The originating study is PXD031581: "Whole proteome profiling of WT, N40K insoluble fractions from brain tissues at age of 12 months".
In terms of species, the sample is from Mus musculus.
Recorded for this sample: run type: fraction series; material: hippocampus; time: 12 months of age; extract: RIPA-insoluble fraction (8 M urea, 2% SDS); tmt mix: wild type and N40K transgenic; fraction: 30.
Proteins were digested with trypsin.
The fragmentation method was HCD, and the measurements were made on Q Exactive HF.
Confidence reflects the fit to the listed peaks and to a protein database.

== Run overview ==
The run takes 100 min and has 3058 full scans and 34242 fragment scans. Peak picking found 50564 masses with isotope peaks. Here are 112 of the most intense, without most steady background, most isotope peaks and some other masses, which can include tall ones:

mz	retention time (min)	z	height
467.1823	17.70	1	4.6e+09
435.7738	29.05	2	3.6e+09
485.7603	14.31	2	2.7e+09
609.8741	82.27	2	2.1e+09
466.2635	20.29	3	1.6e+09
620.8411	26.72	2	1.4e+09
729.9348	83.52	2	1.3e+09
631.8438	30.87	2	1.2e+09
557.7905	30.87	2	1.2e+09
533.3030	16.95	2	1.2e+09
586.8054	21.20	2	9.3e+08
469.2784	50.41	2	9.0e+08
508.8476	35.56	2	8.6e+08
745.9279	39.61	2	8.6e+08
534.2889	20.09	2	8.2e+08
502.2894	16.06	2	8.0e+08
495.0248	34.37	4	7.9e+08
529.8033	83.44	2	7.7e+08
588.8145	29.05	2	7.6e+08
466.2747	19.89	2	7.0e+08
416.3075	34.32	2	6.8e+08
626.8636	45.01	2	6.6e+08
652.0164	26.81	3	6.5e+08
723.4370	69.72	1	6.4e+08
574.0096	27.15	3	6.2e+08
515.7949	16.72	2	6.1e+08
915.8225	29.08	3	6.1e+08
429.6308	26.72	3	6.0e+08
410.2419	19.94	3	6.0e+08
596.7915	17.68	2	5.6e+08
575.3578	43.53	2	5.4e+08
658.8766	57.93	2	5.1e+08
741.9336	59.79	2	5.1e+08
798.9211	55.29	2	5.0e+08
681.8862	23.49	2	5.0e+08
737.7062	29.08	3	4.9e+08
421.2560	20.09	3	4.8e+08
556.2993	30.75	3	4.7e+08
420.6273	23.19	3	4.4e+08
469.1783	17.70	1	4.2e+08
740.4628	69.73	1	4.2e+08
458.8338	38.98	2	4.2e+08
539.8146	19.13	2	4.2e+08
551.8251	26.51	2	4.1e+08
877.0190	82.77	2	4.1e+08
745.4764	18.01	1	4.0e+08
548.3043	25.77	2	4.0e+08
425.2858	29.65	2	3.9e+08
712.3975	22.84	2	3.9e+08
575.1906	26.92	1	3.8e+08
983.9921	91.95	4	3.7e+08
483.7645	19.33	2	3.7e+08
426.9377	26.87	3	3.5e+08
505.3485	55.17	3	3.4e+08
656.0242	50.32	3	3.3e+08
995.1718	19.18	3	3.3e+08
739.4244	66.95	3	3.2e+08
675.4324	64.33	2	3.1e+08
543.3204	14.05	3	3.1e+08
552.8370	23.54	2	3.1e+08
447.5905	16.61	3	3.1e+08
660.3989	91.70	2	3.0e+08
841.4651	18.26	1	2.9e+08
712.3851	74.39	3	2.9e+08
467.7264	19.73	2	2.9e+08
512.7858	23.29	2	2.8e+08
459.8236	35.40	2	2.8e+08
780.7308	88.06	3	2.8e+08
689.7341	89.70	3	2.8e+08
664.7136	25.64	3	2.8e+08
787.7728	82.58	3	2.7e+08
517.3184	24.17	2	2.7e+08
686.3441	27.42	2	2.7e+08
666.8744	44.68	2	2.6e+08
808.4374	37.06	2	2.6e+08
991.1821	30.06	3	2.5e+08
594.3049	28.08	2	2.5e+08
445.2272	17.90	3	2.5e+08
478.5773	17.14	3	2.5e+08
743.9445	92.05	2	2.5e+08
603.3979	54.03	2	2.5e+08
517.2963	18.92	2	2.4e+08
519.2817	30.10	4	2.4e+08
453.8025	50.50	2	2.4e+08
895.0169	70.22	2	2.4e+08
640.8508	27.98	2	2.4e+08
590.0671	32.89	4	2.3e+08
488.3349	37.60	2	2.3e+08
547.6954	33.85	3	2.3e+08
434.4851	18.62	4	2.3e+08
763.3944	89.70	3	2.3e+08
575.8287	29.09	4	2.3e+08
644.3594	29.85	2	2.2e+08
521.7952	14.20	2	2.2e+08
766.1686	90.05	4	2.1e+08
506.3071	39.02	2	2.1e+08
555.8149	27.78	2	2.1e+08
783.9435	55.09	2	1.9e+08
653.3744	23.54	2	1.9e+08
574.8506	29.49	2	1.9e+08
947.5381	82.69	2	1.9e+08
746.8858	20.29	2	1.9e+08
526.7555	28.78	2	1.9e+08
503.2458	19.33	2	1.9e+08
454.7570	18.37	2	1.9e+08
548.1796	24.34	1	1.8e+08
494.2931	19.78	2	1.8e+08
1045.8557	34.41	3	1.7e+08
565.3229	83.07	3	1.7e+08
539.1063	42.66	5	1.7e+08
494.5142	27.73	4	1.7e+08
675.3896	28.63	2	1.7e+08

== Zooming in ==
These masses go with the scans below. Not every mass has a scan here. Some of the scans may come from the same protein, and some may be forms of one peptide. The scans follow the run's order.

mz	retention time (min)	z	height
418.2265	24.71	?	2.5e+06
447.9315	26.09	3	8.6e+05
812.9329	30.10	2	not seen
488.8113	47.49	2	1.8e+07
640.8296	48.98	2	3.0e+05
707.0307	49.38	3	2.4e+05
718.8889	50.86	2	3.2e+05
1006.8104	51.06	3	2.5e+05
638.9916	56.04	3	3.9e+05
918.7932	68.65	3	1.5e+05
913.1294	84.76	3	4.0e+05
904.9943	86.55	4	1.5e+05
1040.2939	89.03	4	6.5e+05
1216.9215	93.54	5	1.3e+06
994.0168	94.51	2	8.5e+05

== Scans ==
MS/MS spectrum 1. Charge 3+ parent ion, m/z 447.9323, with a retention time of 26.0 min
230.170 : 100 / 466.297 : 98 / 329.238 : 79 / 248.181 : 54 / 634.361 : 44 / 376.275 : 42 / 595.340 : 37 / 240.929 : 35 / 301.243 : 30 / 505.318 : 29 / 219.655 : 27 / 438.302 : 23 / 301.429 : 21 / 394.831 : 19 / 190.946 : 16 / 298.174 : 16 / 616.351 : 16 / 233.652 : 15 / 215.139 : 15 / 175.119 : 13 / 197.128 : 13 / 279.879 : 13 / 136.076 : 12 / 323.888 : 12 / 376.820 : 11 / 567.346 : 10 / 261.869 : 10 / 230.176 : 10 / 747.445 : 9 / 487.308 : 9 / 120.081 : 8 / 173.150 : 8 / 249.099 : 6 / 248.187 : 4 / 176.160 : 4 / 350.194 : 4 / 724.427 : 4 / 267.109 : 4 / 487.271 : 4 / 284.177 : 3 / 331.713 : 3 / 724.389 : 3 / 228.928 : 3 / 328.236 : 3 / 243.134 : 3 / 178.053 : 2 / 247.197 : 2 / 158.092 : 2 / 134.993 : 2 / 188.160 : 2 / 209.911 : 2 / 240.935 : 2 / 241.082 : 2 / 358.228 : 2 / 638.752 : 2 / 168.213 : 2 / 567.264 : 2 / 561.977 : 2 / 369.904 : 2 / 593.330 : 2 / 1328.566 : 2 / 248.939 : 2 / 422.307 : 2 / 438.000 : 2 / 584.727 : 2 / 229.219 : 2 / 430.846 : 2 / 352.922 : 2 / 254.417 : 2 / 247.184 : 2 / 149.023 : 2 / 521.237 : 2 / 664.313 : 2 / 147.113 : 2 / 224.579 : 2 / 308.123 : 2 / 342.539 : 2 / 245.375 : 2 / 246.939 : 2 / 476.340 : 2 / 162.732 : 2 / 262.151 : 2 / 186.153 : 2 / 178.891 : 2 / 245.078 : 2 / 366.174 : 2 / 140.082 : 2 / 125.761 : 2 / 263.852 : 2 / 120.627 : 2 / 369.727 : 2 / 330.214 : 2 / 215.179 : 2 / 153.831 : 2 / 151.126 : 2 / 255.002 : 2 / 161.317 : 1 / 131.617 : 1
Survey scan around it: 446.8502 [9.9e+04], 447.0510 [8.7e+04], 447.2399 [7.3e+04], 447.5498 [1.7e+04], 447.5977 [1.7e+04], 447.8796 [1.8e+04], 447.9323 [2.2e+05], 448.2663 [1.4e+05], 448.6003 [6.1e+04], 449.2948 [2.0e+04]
Likeliest peptide: (tmt)-VHEIEEK(tmt)
Est. probability: 0.99
Close rivals: none found
Source protein: Meiosis-specific nuclear structural protein 1 (Mns1, Q61884)
Annotated peaks: [(215.139, "int. EI-CO"), (230.170, "cleaved tag"), (233.652, "b2^2"), (243.134, "int. EI"), (249.099, "int. HE-H2O"), (267.109, "int. HE"), (298.174, "b3^2"), (301.243, "a1"), (329.238, "b1"), (376.275, "y1"), (438.302, "a2"), (466.297, "b2"), (487.308, "y2-H2O"), (505.318, "y2"), (567.346, "a3"), (595.340, "b3"), (616.351, "y3-H2O"), (634.361, "y3"), (747.445, "y4")]

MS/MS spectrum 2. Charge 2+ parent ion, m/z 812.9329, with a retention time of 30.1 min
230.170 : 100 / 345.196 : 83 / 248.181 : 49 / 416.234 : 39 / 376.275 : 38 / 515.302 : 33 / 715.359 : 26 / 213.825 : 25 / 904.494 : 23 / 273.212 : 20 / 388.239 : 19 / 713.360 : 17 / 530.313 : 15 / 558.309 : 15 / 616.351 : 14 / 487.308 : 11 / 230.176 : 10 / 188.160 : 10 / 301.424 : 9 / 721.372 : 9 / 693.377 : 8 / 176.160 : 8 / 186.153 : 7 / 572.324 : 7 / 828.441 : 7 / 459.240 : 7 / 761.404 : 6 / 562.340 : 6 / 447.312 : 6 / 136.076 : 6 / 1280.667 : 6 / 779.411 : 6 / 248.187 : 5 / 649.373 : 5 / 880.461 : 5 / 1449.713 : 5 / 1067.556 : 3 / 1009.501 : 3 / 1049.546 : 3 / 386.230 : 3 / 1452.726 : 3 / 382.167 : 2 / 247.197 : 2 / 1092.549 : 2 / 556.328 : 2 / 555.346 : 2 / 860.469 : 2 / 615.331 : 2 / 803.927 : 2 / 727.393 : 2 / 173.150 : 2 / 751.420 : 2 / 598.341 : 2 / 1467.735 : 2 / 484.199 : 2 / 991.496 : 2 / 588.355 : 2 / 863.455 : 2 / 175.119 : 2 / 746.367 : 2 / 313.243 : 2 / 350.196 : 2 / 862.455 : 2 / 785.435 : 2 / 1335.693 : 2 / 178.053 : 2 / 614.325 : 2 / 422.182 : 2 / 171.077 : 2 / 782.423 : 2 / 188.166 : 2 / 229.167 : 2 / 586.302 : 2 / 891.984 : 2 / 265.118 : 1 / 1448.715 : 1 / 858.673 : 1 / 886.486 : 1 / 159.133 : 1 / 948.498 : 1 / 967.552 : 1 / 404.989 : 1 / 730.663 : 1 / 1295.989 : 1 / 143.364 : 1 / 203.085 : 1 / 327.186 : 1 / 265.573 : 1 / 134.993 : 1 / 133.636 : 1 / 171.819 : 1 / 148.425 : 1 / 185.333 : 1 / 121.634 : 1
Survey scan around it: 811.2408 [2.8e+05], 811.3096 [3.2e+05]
Likeliest peptide: (tmt)-N(deam)GGVYPGTSGEK(tmt)
Est. probability: 0.99
Close rivals: none found
Source protein: Isoform 12 of Potassium voltage-gated channel subfamily KQT member 2 (Kcnq2, Q9Z351-12) (or a close relative)
Annotated peaks: [(136.076, "Y immonium"), (230.170, "cleaved tag"), (345.196, "b1"), (376.275, "y1"), (459.240, "b3"), (487.308, "y2-H2O"), (530.313, "a4"), (558.309, "b4"), (562.340, "y3"), (649.373, "y4"), (693.377, "a5"), (721.372, "b5"), (803.927, "p-H2O^2"), (886.486, "y7-H2O"), (904.494, "y7"), (1049.546, "y8-H2O"), (1067.556, "y8"), (1280.667, "y11")]

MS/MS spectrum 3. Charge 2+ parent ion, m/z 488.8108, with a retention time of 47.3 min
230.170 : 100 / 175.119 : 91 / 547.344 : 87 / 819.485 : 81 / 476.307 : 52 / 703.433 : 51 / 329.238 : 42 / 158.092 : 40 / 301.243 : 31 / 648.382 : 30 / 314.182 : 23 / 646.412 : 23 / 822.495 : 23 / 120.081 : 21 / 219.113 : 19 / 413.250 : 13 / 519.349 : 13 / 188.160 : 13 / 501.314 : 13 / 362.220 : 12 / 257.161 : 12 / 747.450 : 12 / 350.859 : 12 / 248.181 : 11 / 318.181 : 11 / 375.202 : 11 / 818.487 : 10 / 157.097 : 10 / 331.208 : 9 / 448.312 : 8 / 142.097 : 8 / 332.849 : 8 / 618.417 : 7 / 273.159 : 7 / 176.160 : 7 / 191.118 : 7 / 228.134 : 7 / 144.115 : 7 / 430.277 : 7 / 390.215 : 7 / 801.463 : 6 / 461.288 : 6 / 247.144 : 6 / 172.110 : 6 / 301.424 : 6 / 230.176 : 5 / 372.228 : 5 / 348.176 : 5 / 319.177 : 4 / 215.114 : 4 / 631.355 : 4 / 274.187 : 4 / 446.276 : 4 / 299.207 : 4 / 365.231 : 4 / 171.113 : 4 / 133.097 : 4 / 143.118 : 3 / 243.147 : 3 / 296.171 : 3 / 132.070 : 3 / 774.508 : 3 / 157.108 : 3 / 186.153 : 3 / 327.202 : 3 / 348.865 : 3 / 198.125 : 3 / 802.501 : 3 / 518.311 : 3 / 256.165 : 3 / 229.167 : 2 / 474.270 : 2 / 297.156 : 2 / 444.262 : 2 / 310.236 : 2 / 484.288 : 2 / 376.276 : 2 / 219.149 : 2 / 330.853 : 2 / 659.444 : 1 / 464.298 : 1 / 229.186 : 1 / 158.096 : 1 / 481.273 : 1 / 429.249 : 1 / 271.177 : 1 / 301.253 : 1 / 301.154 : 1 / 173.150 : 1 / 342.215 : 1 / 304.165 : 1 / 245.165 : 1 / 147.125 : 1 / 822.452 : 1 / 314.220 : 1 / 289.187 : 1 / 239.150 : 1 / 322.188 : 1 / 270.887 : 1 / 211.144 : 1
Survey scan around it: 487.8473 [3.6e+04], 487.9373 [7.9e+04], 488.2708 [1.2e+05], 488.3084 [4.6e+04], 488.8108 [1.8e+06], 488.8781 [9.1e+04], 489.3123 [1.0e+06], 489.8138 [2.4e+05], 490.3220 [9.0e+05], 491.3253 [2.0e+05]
Likeliest peptide: (tmt)-VFAVGVR
Est. probability: 0.99
Close rivals: none found
Source protein: Collagen alpha-3(VI) chain (Col6a3, E9PWQ3)
Annotated peaks: [(120.081, "F immonium"), (143.118, "int. AV-CO"), (157.097, "int. VG"), (157.108, "y1-H2O"), (158.092, "y1-NH3"), (171.113, "int. AV"), (175.119, "y1"), (191.118, "int. FA-CO"), (219.113, "int. FA"), (228.134, "int. AVG"), (230.170, "cleaved tag"), (256.165, "int. VGV"), (257.161, "y2-NH3"), (274.187, "y2"), (301.243, "a1"), (314.182, "y3-NH3"), (318.181, "int. FAV"), (327.202, "int. AVGV"), (329.238, "b1"), (331.208, "y3"), (375.202, "int. FAVG"), (413.250, "y4-NH3"), (430.277, "y4"), (448.312, "a2"), (476.307, "b2"), (484.288, "y5-NH3"), (501.314, "y5"), (519.349, "a3"), (547.344, "b3"), (618.417, "a4"), (631.355, "y6-NH3"), (646.412, "b4"), (648.382, "y6"), (703.433, "b5"), (774.508, "a6"), (802.501, "b6")]

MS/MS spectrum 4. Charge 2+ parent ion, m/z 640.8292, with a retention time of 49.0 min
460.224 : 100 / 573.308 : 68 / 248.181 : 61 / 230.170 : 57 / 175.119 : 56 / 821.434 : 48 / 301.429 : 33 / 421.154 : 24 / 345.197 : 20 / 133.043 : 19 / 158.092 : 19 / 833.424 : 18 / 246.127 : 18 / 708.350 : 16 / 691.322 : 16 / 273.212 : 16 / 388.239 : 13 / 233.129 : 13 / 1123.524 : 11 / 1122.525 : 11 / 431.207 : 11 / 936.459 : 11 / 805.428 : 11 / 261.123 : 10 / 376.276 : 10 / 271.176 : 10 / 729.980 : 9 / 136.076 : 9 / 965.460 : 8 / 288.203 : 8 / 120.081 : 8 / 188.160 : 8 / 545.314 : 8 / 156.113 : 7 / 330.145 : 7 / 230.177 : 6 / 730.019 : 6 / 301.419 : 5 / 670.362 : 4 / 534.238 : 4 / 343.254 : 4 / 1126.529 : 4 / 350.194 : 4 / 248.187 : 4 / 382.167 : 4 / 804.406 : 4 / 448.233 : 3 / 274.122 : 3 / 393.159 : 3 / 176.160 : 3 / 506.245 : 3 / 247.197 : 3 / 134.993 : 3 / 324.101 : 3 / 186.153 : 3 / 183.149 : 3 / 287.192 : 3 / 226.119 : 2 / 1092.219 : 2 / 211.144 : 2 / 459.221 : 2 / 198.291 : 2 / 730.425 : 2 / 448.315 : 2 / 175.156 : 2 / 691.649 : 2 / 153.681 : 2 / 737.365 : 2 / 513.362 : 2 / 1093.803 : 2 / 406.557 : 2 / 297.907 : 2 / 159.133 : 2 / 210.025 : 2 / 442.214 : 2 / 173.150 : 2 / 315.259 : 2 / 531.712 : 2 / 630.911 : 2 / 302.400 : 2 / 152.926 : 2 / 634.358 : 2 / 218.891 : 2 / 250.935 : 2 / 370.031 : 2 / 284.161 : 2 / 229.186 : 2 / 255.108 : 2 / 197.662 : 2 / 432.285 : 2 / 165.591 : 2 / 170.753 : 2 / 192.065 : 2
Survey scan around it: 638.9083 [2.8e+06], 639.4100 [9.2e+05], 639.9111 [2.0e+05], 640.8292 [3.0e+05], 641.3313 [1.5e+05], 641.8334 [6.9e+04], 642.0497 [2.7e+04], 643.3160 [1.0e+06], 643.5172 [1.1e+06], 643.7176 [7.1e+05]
Likeliest peptide: (tmt)-DDLPYC(cam)LR
Est. probability: 0.99
Close rivals: none found
Source protein: PAN2-PAN3 deadenylation complex subunit Pan3 (Pan3, Q640Q5)
Annotated peaks: [(133.043, "C(cam) immonium"), (136.076, "Y immonium"), (158.092, "y1-NH3"), (175.119, "y1"), (183.149, "int. LP-CO"), (211.144, "int. LP"), (230.170, "cleaved tag"), (233.129, "int. PY-CO"), (246.127, "int. C(cam)L-CO"), (261.123, "int. PY"), (271.176, "y2-NH3"), (274.122, "int. C(cam)L"), (288.203, "y2"), (324.101, "int. YC(cam)"), (345.197, "b1"), (421.154, "int. PYC(cam)"), (431.207, "y3-NH3"), (442.214, "b2-H2O"), (448.233, "y3"), (460.224, "b2"), (534.238, "int. LPYC(cam)"), (545.314, "a3"), (573.308, "b3"), (670.362, "b4"), (691.322, "y5-NH3"), (708.350, "y5"), (804.406, "y6-NH3"), (805.428, "a5"), (821.434, "y6"), (833.424, "b5"), (936.459, "y7")]

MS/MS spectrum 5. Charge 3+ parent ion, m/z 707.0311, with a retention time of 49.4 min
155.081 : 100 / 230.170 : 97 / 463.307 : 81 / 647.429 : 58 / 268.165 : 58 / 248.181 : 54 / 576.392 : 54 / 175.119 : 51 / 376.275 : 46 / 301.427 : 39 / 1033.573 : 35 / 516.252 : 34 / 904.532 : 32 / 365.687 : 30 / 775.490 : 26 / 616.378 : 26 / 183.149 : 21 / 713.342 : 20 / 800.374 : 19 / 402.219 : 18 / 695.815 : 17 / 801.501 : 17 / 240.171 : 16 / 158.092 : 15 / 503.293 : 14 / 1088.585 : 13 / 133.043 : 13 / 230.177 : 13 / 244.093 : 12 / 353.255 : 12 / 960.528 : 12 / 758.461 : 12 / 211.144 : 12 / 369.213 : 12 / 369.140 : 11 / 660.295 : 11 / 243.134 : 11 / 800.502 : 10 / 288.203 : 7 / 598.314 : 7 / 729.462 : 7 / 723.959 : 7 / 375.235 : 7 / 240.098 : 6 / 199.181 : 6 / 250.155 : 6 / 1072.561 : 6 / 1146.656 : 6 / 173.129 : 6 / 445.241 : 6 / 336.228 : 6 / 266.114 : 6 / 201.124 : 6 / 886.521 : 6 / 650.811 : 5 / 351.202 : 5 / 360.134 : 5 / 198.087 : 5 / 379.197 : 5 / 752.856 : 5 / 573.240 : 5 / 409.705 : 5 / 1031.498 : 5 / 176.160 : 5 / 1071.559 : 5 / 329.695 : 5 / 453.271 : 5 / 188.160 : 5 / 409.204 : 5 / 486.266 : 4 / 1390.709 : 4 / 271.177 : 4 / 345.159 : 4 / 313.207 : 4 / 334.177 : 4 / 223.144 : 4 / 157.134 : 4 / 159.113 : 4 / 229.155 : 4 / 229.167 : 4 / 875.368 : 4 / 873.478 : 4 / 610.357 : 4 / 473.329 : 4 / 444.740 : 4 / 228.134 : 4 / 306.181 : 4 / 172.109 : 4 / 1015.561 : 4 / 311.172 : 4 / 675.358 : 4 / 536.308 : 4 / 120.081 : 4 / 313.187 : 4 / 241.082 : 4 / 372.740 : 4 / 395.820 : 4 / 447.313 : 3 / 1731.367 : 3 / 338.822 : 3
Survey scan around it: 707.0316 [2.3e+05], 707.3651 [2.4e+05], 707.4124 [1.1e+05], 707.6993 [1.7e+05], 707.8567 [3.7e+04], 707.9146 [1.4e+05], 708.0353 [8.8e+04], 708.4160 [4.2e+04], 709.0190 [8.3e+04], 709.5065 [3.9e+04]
Likeliest peptide: (tmt)-GN(deam)RGDSVDQC(cam)ALIQSIR
Est. probability: 0.98
Close rivals: none found
Source protein: Collagen alpha-3(VI) chain (Col6a3, E9PWQ3)
Annotated peaks: [(133.043, "C(cam) immonium"), (158.092, "y1-NH3"), (175.119, "y1"), (230.170, "cleaved tag"), (271.177, "y2-NH3"), (288.203, "y2"), (345.159, "int. C(cam)AL"), (360.134, "int. QC(cam)A"), (365.687, "b5^2"), (375.235, "y3"), (402.219, "b2"), (409.204, "b6^2"), (486.266, "y4-NH3"), (503.293, "y4"), (516.252, "b8^2"), (598.314, "b4-NH3"), (616.378, "y5"), (660.295, "b10^2"), (695.815, "b11^2"), (713.342, "b5-NH3"), (729.462, "y6"), (800.374, "b6-NH3"), (800.502, "y7"), (960.528, "y8"), (1031.498, "b8"), (1071.559, "y9-NH3"), (1072.561, "y9-NH3 13C"), (1088.585, "y9")]

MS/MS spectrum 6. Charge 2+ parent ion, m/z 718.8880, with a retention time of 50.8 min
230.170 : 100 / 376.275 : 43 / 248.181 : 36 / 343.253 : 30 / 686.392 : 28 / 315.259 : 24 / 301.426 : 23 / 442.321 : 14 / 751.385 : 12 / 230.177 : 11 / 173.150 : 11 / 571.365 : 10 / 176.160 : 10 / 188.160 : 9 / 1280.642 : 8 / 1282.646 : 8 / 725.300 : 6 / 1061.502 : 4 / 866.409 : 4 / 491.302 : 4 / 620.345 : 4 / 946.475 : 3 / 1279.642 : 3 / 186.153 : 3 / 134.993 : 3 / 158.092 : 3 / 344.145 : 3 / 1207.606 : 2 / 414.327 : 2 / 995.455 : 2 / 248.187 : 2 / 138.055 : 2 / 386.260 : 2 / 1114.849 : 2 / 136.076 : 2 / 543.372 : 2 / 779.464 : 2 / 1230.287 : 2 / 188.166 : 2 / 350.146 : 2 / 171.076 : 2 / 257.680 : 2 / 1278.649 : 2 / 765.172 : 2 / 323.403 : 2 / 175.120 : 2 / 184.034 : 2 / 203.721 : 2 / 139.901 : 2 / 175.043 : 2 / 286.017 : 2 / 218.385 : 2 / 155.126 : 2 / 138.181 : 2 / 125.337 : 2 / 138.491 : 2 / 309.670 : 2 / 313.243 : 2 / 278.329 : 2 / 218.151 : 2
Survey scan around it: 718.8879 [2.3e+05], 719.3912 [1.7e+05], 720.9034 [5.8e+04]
Likeliest peptide: (tmt)-LVEDMEN(deam)K(tmt)
Est. probability: 0.99
Close rivals: none found
Source protein: F-actin-capping protein subunit beta (Capzb, P47757)
Annotated peaks: [(230.170, "cleaved tag"), (315.259, "a1"), (343.253, "b1"), (344.145, "int. VED"), (376.275, "y1"), (414.327, "a2"), (442.321, "b2"), (491.302, "y2"), (543.372, "a3"), (571.365, "b3"), (620.345, "y3"), (686.392, "b4"), (751.385, "y4"), (866.409, "y5"), (946.475, "b6"), (995.455, "y6"), (1061.502, "b7")]

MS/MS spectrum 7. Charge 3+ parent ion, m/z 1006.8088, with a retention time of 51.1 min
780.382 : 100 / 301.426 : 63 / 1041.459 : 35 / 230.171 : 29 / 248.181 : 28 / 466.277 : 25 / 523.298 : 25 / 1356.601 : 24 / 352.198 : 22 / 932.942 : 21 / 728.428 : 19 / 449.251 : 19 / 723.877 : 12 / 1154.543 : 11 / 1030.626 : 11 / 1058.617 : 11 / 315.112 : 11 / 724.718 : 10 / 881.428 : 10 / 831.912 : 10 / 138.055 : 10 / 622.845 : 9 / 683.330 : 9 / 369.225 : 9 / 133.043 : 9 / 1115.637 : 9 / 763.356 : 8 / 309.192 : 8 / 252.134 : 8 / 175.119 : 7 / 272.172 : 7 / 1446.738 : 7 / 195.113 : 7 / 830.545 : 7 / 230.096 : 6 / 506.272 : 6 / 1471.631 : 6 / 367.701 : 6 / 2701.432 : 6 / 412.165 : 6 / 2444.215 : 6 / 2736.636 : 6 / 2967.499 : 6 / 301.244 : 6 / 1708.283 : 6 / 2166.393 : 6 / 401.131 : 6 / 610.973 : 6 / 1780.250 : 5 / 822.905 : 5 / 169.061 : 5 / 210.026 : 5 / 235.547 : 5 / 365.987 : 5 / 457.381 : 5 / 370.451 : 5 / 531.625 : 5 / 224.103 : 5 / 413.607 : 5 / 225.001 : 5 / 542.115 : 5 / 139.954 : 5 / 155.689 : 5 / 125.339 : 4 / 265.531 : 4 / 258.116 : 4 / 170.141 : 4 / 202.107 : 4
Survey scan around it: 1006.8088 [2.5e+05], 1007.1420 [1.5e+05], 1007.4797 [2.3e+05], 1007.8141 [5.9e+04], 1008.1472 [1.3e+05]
Likeliest peptide: (tmt)-VRPYIAEGESDTDSDLC(cam)TPC(cam)GPPPR
Est. probability: 0.99
Close rivals: none found
Source protein: Isoform 12 of Potassium voltage-gated channel subfamily KQT member 2 (Kcnq2, Q9Z351-12) (or a close relative)
Annotated peaks: [(133.043, "C(cam) immonium"), (175.119, "y1"), (195.113, "int. PP"), (230.171, "cleaved tag"), (252.134, "int. GPP"), (272.172, "y2"), (301.244, "a1"), (315.112, "int. PC(cam)G"), (352.198, "y3-NH3"), (369.225, "y3"), (412.165, "int. PC(cam)GP"), (449.251, "y4-NH3"), (466.277, "y4"), (506.272, "y5-NH3"), (523.298, "y5"), (622.845, "b9^2"), (683.330, "y6"), (723.877, "b11^2"), (728.428, "b4-NH3"), (763.356, "y7-NH3"), (780.382, "y7"), (822.905, "b13-H2O^2"), (831.912, "b13^2"), (881.428, "y8"), (932.942, "b15^2"), (1030.626, "a7"), (1041.459, "y9"), (1058.617, "b7"), (1115.637, "b8"), (1154.543, "y10"), (1356.601, "y12"), (1446.738, "b11"), (1471.631, "y13")]

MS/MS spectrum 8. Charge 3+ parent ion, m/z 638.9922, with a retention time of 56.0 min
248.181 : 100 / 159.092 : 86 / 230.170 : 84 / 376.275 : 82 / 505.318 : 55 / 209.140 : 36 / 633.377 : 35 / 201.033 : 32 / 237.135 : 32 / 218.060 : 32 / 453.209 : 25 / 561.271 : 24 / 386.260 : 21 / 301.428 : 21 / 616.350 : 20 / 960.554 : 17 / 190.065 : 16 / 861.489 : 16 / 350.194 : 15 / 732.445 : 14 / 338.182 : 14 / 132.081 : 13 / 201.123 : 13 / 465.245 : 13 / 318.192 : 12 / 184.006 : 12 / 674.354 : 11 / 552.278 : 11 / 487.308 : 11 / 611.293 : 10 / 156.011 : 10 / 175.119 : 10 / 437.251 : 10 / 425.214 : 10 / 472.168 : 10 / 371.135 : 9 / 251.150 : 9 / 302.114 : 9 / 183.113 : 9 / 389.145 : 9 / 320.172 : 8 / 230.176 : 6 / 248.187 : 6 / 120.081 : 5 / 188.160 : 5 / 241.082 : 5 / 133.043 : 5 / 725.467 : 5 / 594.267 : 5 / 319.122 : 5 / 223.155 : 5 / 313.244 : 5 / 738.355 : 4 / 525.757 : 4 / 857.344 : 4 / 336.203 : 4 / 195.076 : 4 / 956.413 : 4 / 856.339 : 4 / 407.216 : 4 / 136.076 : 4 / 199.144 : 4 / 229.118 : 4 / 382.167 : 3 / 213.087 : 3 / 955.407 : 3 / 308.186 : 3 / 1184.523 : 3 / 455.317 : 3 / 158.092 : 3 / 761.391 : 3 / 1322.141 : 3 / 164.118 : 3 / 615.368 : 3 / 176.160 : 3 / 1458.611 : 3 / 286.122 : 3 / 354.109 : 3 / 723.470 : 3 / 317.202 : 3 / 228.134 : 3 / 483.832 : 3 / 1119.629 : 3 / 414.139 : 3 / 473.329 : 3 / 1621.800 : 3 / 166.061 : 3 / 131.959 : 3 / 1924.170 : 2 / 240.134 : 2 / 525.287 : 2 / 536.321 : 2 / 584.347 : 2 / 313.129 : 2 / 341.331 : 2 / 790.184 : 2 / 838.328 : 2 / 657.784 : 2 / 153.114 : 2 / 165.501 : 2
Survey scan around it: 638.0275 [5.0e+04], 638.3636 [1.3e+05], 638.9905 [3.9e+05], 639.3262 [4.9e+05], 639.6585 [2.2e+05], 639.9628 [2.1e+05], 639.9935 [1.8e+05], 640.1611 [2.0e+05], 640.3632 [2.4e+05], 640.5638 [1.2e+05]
Likeliest peptide: GC(cam)WDSIHVVEVQEK(tmt)
Est. probability: 0.99
Close rivals: none found
Source protein: F-actin-capping protein subunit beta (Capzb, P47757)
Annotated peaks: [(133.043, "C(cam) immonium"), (159.092, "W immonium"), (190.065, "a2"), (218.060, "b2"), (230.170, "cleaved tag"), (308.186, "y3-H2O^2"), (320.172, "int. SIH-H2O"), (336.203, "int. HVV"), (338.182, "int. SIH"), (371.135, "int. WDS-H2O"), (376.275, "y1"), (389.145, "int. WDS"), (437.251, "int. SIHV"), (453.209, "int. DSIH"), (465.245, "int. HVVE"), (487.308, "y2-H2O"), (505.318, "y2"), (615.368, "y3-H2O"), (616.350, "y3-NH3"), (633.377, "y3"), (732.445, "y4"), (838.328, "b7-H2O"), (856.339, "b7"), (857.344, "b7 13C"), (861.489, "y5"), (955.407, "b8"), (956.413, "b8 13C"), (960.554, "y6")]

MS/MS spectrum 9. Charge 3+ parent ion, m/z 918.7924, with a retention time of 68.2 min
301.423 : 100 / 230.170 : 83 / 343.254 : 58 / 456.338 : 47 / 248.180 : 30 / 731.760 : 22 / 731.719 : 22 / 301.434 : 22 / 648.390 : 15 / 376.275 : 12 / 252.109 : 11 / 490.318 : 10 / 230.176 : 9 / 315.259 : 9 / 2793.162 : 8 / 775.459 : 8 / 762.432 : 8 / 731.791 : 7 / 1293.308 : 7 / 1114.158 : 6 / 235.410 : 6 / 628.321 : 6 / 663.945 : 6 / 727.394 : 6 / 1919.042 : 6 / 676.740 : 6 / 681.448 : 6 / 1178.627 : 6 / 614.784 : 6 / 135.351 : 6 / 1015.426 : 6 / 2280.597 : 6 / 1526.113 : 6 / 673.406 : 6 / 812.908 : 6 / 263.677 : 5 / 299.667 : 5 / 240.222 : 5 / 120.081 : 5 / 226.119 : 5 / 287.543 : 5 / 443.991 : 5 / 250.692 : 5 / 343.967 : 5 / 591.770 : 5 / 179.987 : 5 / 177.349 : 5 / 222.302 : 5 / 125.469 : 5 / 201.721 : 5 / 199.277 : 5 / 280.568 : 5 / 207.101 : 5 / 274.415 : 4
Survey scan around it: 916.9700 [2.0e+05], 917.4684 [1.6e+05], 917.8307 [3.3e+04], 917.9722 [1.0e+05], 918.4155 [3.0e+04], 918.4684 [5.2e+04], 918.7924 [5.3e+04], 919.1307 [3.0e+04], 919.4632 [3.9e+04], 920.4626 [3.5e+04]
Likeliest peptide: (tmt)-IIPQFM(ox)C(cam)QGGDFTNHNGTGGK(tmt) selected as M+1
Est. probability: 0.85
Close rivals: none found
Source protein: Peptidyl-prolyl cis-trans isomerase E (Ppie, Q9QZH3)
Annotated peaks: [(120.081, "F immonium"), (230.170, "cleaved tag"), (315.259, "a1"), (343.254, "b1"), (376.275, "y1"), (456.338, "b2"), (490.318, "y3"), (648.390, "y5"), (681.448, "b4"), (762.432, "y6")]

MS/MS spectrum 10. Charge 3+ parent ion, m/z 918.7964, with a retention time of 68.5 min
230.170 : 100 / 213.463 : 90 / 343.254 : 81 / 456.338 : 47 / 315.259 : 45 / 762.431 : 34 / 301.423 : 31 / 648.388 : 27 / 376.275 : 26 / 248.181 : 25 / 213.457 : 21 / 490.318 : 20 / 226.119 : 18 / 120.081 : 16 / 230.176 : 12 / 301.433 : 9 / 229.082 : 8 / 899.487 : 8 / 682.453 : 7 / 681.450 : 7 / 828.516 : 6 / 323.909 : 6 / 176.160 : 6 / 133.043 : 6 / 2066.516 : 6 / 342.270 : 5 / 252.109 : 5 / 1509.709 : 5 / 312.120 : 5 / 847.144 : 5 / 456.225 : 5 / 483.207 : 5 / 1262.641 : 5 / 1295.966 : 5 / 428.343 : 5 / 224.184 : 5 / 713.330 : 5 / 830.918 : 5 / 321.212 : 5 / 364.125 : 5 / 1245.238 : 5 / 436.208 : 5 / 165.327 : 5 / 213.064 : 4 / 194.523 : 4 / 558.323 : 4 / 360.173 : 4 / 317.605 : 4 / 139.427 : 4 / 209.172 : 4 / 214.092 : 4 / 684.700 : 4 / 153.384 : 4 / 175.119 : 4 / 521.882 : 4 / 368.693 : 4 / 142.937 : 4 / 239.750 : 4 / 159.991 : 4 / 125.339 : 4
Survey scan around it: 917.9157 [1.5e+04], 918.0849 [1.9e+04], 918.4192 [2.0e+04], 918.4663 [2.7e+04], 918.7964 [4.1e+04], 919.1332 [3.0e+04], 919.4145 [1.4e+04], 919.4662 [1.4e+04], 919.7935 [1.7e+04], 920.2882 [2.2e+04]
Likeliest peptide: (tmt)-IIPQFM(ox)C(cam)QGGDFTNHNGTGGK(tmt) selected as M+1
Est. probability: 0.80
Close rivals: (tmt)-IIPQFM(ox)C(cam)QGGDFTN(deam)HNGTGGK(tmt) (confidence 0.10)
Source protein: Peptidyl-prolyl cis-trans isomerase E (Ppie, Q9QZH3)
Annotated peaks, taking the likeliest candidate: [(120.081, "F immonium"), (133.043, "C(cam) immonium"), (230.170, "cleaved tag"), (315.259, "a1"), (343.254, "b1"), (376.275, "y1"), (428.343, "a2"), (456.338, "b2"), (490.318, "y3"), (648.388, "y5"), (681.450, "b4"), (682.453, "b4 13C"), (762.431, "y6"), (828.516, "b5"), (899.487, "y7")]

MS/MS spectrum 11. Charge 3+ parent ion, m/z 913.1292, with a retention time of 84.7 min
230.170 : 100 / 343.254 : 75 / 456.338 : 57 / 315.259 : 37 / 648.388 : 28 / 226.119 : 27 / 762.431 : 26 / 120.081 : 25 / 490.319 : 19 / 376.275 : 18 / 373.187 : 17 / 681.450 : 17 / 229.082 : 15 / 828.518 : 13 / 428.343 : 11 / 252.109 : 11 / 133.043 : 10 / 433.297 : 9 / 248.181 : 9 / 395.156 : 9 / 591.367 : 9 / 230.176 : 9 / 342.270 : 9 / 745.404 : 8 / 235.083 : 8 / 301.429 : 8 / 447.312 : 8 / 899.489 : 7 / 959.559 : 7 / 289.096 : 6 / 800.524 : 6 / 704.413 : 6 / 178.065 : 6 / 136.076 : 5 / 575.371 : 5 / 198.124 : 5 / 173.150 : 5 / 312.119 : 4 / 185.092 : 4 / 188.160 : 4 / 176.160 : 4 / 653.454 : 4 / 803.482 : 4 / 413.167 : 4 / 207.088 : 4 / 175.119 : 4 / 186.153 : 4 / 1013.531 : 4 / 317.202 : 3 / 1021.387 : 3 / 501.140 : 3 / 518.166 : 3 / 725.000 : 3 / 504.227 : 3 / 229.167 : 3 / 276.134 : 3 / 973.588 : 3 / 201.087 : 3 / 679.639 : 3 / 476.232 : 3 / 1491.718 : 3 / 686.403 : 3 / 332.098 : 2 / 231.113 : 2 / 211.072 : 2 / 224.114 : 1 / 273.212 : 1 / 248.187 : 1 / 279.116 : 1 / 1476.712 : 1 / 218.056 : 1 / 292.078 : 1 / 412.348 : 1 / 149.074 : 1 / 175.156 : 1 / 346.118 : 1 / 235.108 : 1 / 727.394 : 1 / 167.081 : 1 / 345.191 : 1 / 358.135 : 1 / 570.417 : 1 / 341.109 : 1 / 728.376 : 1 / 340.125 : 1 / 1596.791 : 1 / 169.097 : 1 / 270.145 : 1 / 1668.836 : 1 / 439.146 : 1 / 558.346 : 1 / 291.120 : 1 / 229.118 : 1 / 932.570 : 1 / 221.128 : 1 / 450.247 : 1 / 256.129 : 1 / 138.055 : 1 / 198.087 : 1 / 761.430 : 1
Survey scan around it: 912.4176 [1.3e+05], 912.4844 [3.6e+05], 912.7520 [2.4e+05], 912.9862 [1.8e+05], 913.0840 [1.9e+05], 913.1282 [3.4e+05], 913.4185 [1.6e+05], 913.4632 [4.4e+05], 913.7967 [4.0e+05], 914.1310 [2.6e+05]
Likeliest peptide: (tmt)-IIPQFMC(cam)QGGDFTNHNGTGGK(tmt)
Est. probability: 0.99
Close rivals: none found
Source protein: Peptidyl-prolyl cis-trans isomerase E (Ppie, Q9QZH3)
Annotated peaks: [(120.081, "F immonium"), (133.043, "C(cam) immonium"), (198.124, "int. PQ-CO"), (224.114, "int. NH-CO"), (226.119, "int. PQ"), (230.170, "cleaved tag"), (252.109, "int. NH"), (276.134, "int. QF"), (279.116, "int. FM"), (289.096, "int. C(cam)Q"), (292.078, "int. MC(cam)"), (315.259, "a1"), (343.254, "b1"), (346.118, "int. C(cam)QG"), (358.135, "int. QGGD"), (373.187, "int. PQF"), (376.275, "y1"), (428.343, "a2"), (433.297, "y2"), (439.146, "int. FMC(cam)"), (450.247, "y7^2"), (456.338, "b2"), (490.319, "y3"), (504.227, "int. PQFM"), (591.367, "y4"), (648.388, "y5"), (653.454, "a4"), (681.450, "b4"), (745.404, "y6-NH3"), (762.431, "y6"), (800.524, "a5"), (828.518, "b5"), (899.489, "y7"), (959.559, "b6"), (1013.531, "y8"), (1476.712, "b11")]

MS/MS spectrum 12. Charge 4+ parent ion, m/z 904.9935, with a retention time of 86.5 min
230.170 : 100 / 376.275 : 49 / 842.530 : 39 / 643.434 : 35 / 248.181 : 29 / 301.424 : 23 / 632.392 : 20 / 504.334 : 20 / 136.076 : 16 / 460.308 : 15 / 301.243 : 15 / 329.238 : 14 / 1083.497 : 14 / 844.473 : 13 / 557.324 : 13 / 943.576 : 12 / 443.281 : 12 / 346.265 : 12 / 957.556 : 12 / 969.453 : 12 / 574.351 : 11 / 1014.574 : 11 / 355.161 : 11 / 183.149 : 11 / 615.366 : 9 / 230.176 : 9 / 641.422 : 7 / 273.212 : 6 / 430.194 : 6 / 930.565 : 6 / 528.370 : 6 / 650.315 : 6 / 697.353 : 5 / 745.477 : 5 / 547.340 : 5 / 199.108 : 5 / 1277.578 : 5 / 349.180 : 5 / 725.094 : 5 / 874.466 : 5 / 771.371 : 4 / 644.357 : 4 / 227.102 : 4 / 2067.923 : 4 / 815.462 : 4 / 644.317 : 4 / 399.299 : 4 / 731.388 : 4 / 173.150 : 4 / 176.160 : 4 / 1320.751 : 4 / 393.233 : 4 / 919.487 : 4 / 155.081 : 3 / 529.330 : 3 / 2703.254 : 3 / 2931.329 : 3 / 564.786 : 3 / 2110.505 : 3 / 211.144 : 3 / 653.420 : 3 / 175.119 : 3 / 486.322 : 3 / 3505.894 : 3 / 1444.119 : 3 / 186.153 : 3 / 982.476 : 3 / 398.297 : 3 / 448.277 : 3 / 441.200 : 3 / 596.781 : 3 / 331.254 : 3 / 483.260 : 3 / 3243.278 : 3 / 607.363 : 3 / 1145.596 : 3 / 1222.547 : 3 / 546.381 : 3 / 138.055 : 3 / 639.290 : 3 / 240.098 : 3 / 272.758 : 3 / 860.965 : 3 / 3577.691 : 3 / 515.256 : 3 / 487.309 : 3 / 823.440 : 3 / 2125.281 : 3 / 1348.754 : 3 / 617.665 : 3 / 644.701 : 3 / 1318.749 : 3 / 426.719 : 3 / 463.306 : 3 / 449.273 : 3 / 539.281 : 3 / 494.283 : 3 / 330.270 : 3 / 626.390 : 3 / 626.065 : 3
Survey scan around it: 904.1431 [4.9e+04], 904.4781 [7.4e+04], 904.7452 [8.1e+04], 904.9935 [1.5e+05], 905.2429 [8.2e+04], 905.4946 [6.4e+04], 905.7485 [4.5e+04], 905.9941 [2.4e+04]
Likeliest peptide: (tmt)-YTLC(cam)SDNHGIK(tmt)PPTPEQYLTPLQQK(tmt) selected as M+1
Est. probability: 0.95
Close rivals: (tmt)-YTLC(cam)SDNHGIK(tmt)PPTPEQ(deam)YLTPLQQK(tmt) (confidence 0.05)
Source protein: Isoform 2 of Syntaphilin (Snph, Q80U23-2) (or a close relative)
Annotated peaks, taking the likeliest candidate: [(136.076, "Y immonium"), (230.170, "cleaved tag"), (355.161, "int. PEQ"), (376.275, "y1"), (393.233, "b1"), (486.322, "y2-H2O"), (487.309, "y2-NH3"), (494.283, "b2"), (504.334, "y2"), (528.370, "int. GIK(tmt)"), (607.363, "b3"), (615.366, "y3-NH3"), (632.392, "y3"), (639.290, "b9^2"), (650.315, "int. PPTPEQ"), (653.420, "int. K(tmt)PPT"), (745.477, "y4"), (842.530, "y5"), (874.466, "b11^2"), (943.576, "y6"), (969.453, "b6"), (1083.497, "b7"), (1277.578, "b9")]

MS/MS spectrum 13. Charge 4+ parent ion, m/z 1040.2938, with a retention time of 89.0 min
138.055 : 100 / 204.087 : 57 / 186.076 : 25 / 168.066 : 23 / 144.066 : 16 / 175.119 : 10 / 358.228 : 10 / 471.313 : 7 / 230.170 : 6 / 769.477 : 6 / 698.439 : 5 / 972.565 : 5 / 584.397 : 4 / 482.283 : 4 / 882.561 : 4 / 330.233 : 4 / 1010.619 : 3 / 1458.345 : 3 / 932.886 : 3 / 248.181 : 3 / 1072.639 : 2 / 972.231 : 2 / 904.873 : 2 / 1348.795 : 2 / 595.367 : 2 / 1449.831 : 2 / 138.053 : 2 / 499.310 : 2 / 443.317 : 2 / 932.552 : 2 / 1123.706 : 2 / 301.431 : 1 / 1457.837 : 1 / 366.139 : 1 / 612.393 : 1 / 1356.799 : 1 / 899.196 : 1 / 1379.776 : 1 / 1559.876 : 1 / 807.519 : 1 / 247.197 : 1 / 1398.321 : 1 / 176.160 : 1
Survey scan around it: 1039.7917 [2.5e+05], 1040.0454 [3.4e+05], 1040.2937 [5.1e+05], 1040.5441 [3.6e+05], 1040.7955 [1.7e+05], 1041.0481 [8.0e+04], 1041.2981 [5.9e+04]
Likeliest peptide: no peptide assigned

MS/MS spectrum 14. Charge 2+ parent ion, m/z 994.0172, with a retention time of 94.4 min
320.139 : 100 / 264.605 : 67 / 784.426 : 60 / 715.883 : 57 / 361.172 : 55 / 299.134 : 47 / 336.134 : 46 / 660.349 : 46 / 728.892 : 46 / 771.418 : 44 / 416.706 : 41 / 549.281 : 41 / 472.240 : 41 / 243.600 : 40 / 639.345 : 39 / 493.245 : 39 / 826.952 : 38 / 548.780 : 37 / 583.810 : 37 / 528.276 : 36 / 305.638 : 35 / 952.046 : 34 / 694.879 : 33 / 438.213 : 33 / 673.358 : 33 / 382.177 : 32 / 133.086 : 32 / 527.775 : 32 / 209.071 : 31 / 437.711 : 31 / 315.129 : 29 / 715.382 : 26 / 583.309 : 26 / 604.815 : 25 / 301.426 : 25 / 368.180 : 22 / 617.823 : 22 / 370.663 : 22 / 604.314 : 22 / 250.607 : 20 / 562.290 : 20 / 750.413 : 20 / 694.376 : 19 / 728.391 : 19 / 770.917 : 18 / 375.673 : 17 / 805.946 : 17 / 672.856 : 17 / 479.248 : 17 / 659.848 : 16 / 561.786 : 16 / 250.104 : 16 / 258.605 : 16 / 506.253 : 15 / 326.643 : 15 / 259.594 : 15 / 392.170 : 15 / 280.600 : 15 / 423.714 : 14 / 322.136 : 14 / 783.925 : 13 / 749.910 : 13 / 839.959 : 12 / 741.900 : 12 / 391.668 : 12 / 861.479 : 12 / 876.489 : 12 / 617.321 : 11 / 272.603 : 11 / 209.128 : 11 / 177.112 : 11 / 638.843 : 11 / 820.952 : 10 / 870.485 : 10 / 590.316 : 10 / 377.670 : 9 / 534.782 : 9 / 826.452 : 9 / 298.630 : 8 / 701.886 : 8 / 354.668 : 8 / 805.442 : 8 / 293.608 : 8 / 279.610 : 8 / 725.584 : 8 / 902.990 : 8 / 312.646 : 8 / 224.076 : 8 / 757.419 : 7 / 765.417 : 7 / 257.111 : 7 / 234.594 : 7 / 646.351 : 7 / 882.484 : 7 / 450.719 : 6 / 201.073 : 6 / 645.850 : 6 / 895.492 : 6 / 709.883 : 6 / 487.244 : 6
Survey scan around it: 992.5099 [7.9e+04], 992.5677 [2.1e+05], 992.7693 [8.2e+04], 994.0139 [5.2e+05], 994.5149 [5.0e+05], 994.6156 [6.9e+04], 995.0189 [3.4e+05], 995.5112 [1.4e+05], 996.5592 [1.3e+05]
Likeliest peptide: none found

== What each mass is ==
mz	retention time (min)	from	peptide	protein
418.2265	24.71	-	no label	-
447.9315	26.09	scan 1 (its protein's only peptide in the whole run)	(tmt)-VHEIEEK(tmt)	Mns1 (rests on one peptide)
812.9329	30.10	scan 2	(tmt)-N(deam)GGVYPGTSGEK(tmt)	Kcnq2 (or a close relative)
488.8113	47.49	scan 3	(tmt)-VFAVGVR	Col6a3
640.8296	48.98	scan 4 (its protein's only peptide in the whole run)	(tmt)-DDLPYC(cam)LR	Pan3 (rests on one peptide)
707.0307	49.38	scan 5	(tmt)-GN(deam)RGDSVDQC(cam)ALIQSIR	Col6a3
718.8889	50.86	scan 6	(tmt)-LVEDMEN(deam)K(tmt)	Capzb
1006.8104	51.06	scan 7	(tmt)-VRPYIAEGESDTDSDLC(cam)TPC(cam)GPPPR	Kcnq2 (or a close relative)
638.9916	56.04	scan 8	GC(cam)WDSIHVVEVQEK(tmt)	Capzb
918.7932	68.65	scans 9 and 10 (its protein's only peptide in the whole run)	(tmt)-IIPQFM(ox)C(cam)QGGDFTNHNGTGGK(tmt) selected as M+1	Ppie (rests on one peptide)
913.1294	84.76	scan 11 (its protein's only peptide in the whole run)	(tmt)-IIPQFMC(cam)QGGDFTNHNGTGGK(tmt)	Ppie (rests on one peptide)
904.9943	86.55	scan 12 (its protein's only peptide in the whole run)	(tmt)-YTLC(cam)SDNHGIK(tmt)PPTPEQYLTPLQQK(tmt) selected as M+1	Snph (or a close relative) (rests on one peptide)
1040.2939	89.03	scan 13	no label	-
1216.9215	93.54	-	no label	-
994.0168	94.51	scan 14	no label	-

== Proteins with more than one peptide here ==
- Scans 2 and 7: 2 peptides of Isoform 12 of Potassium voltage-gated channel subfamily KQT member 2 (Kcnq2, Q9Z351-12). These scans cover residues 7-18 and 828-852 of its 870 residues. Each could also come from a close relative.
- Scans 3 and 5: 2 peptides of Collagen alpha-3(VI) chain (Col6a3, E9PWQ3). These scans cover residues 1770-1776 and 2365-2381 of its 3284 residues.
- Scans 6 and 8: 2 peptides of F-actin-capping protein subunit beta (Capzb, P47757). These scans cover residues 146-159 and 216-223 of its 277 residues.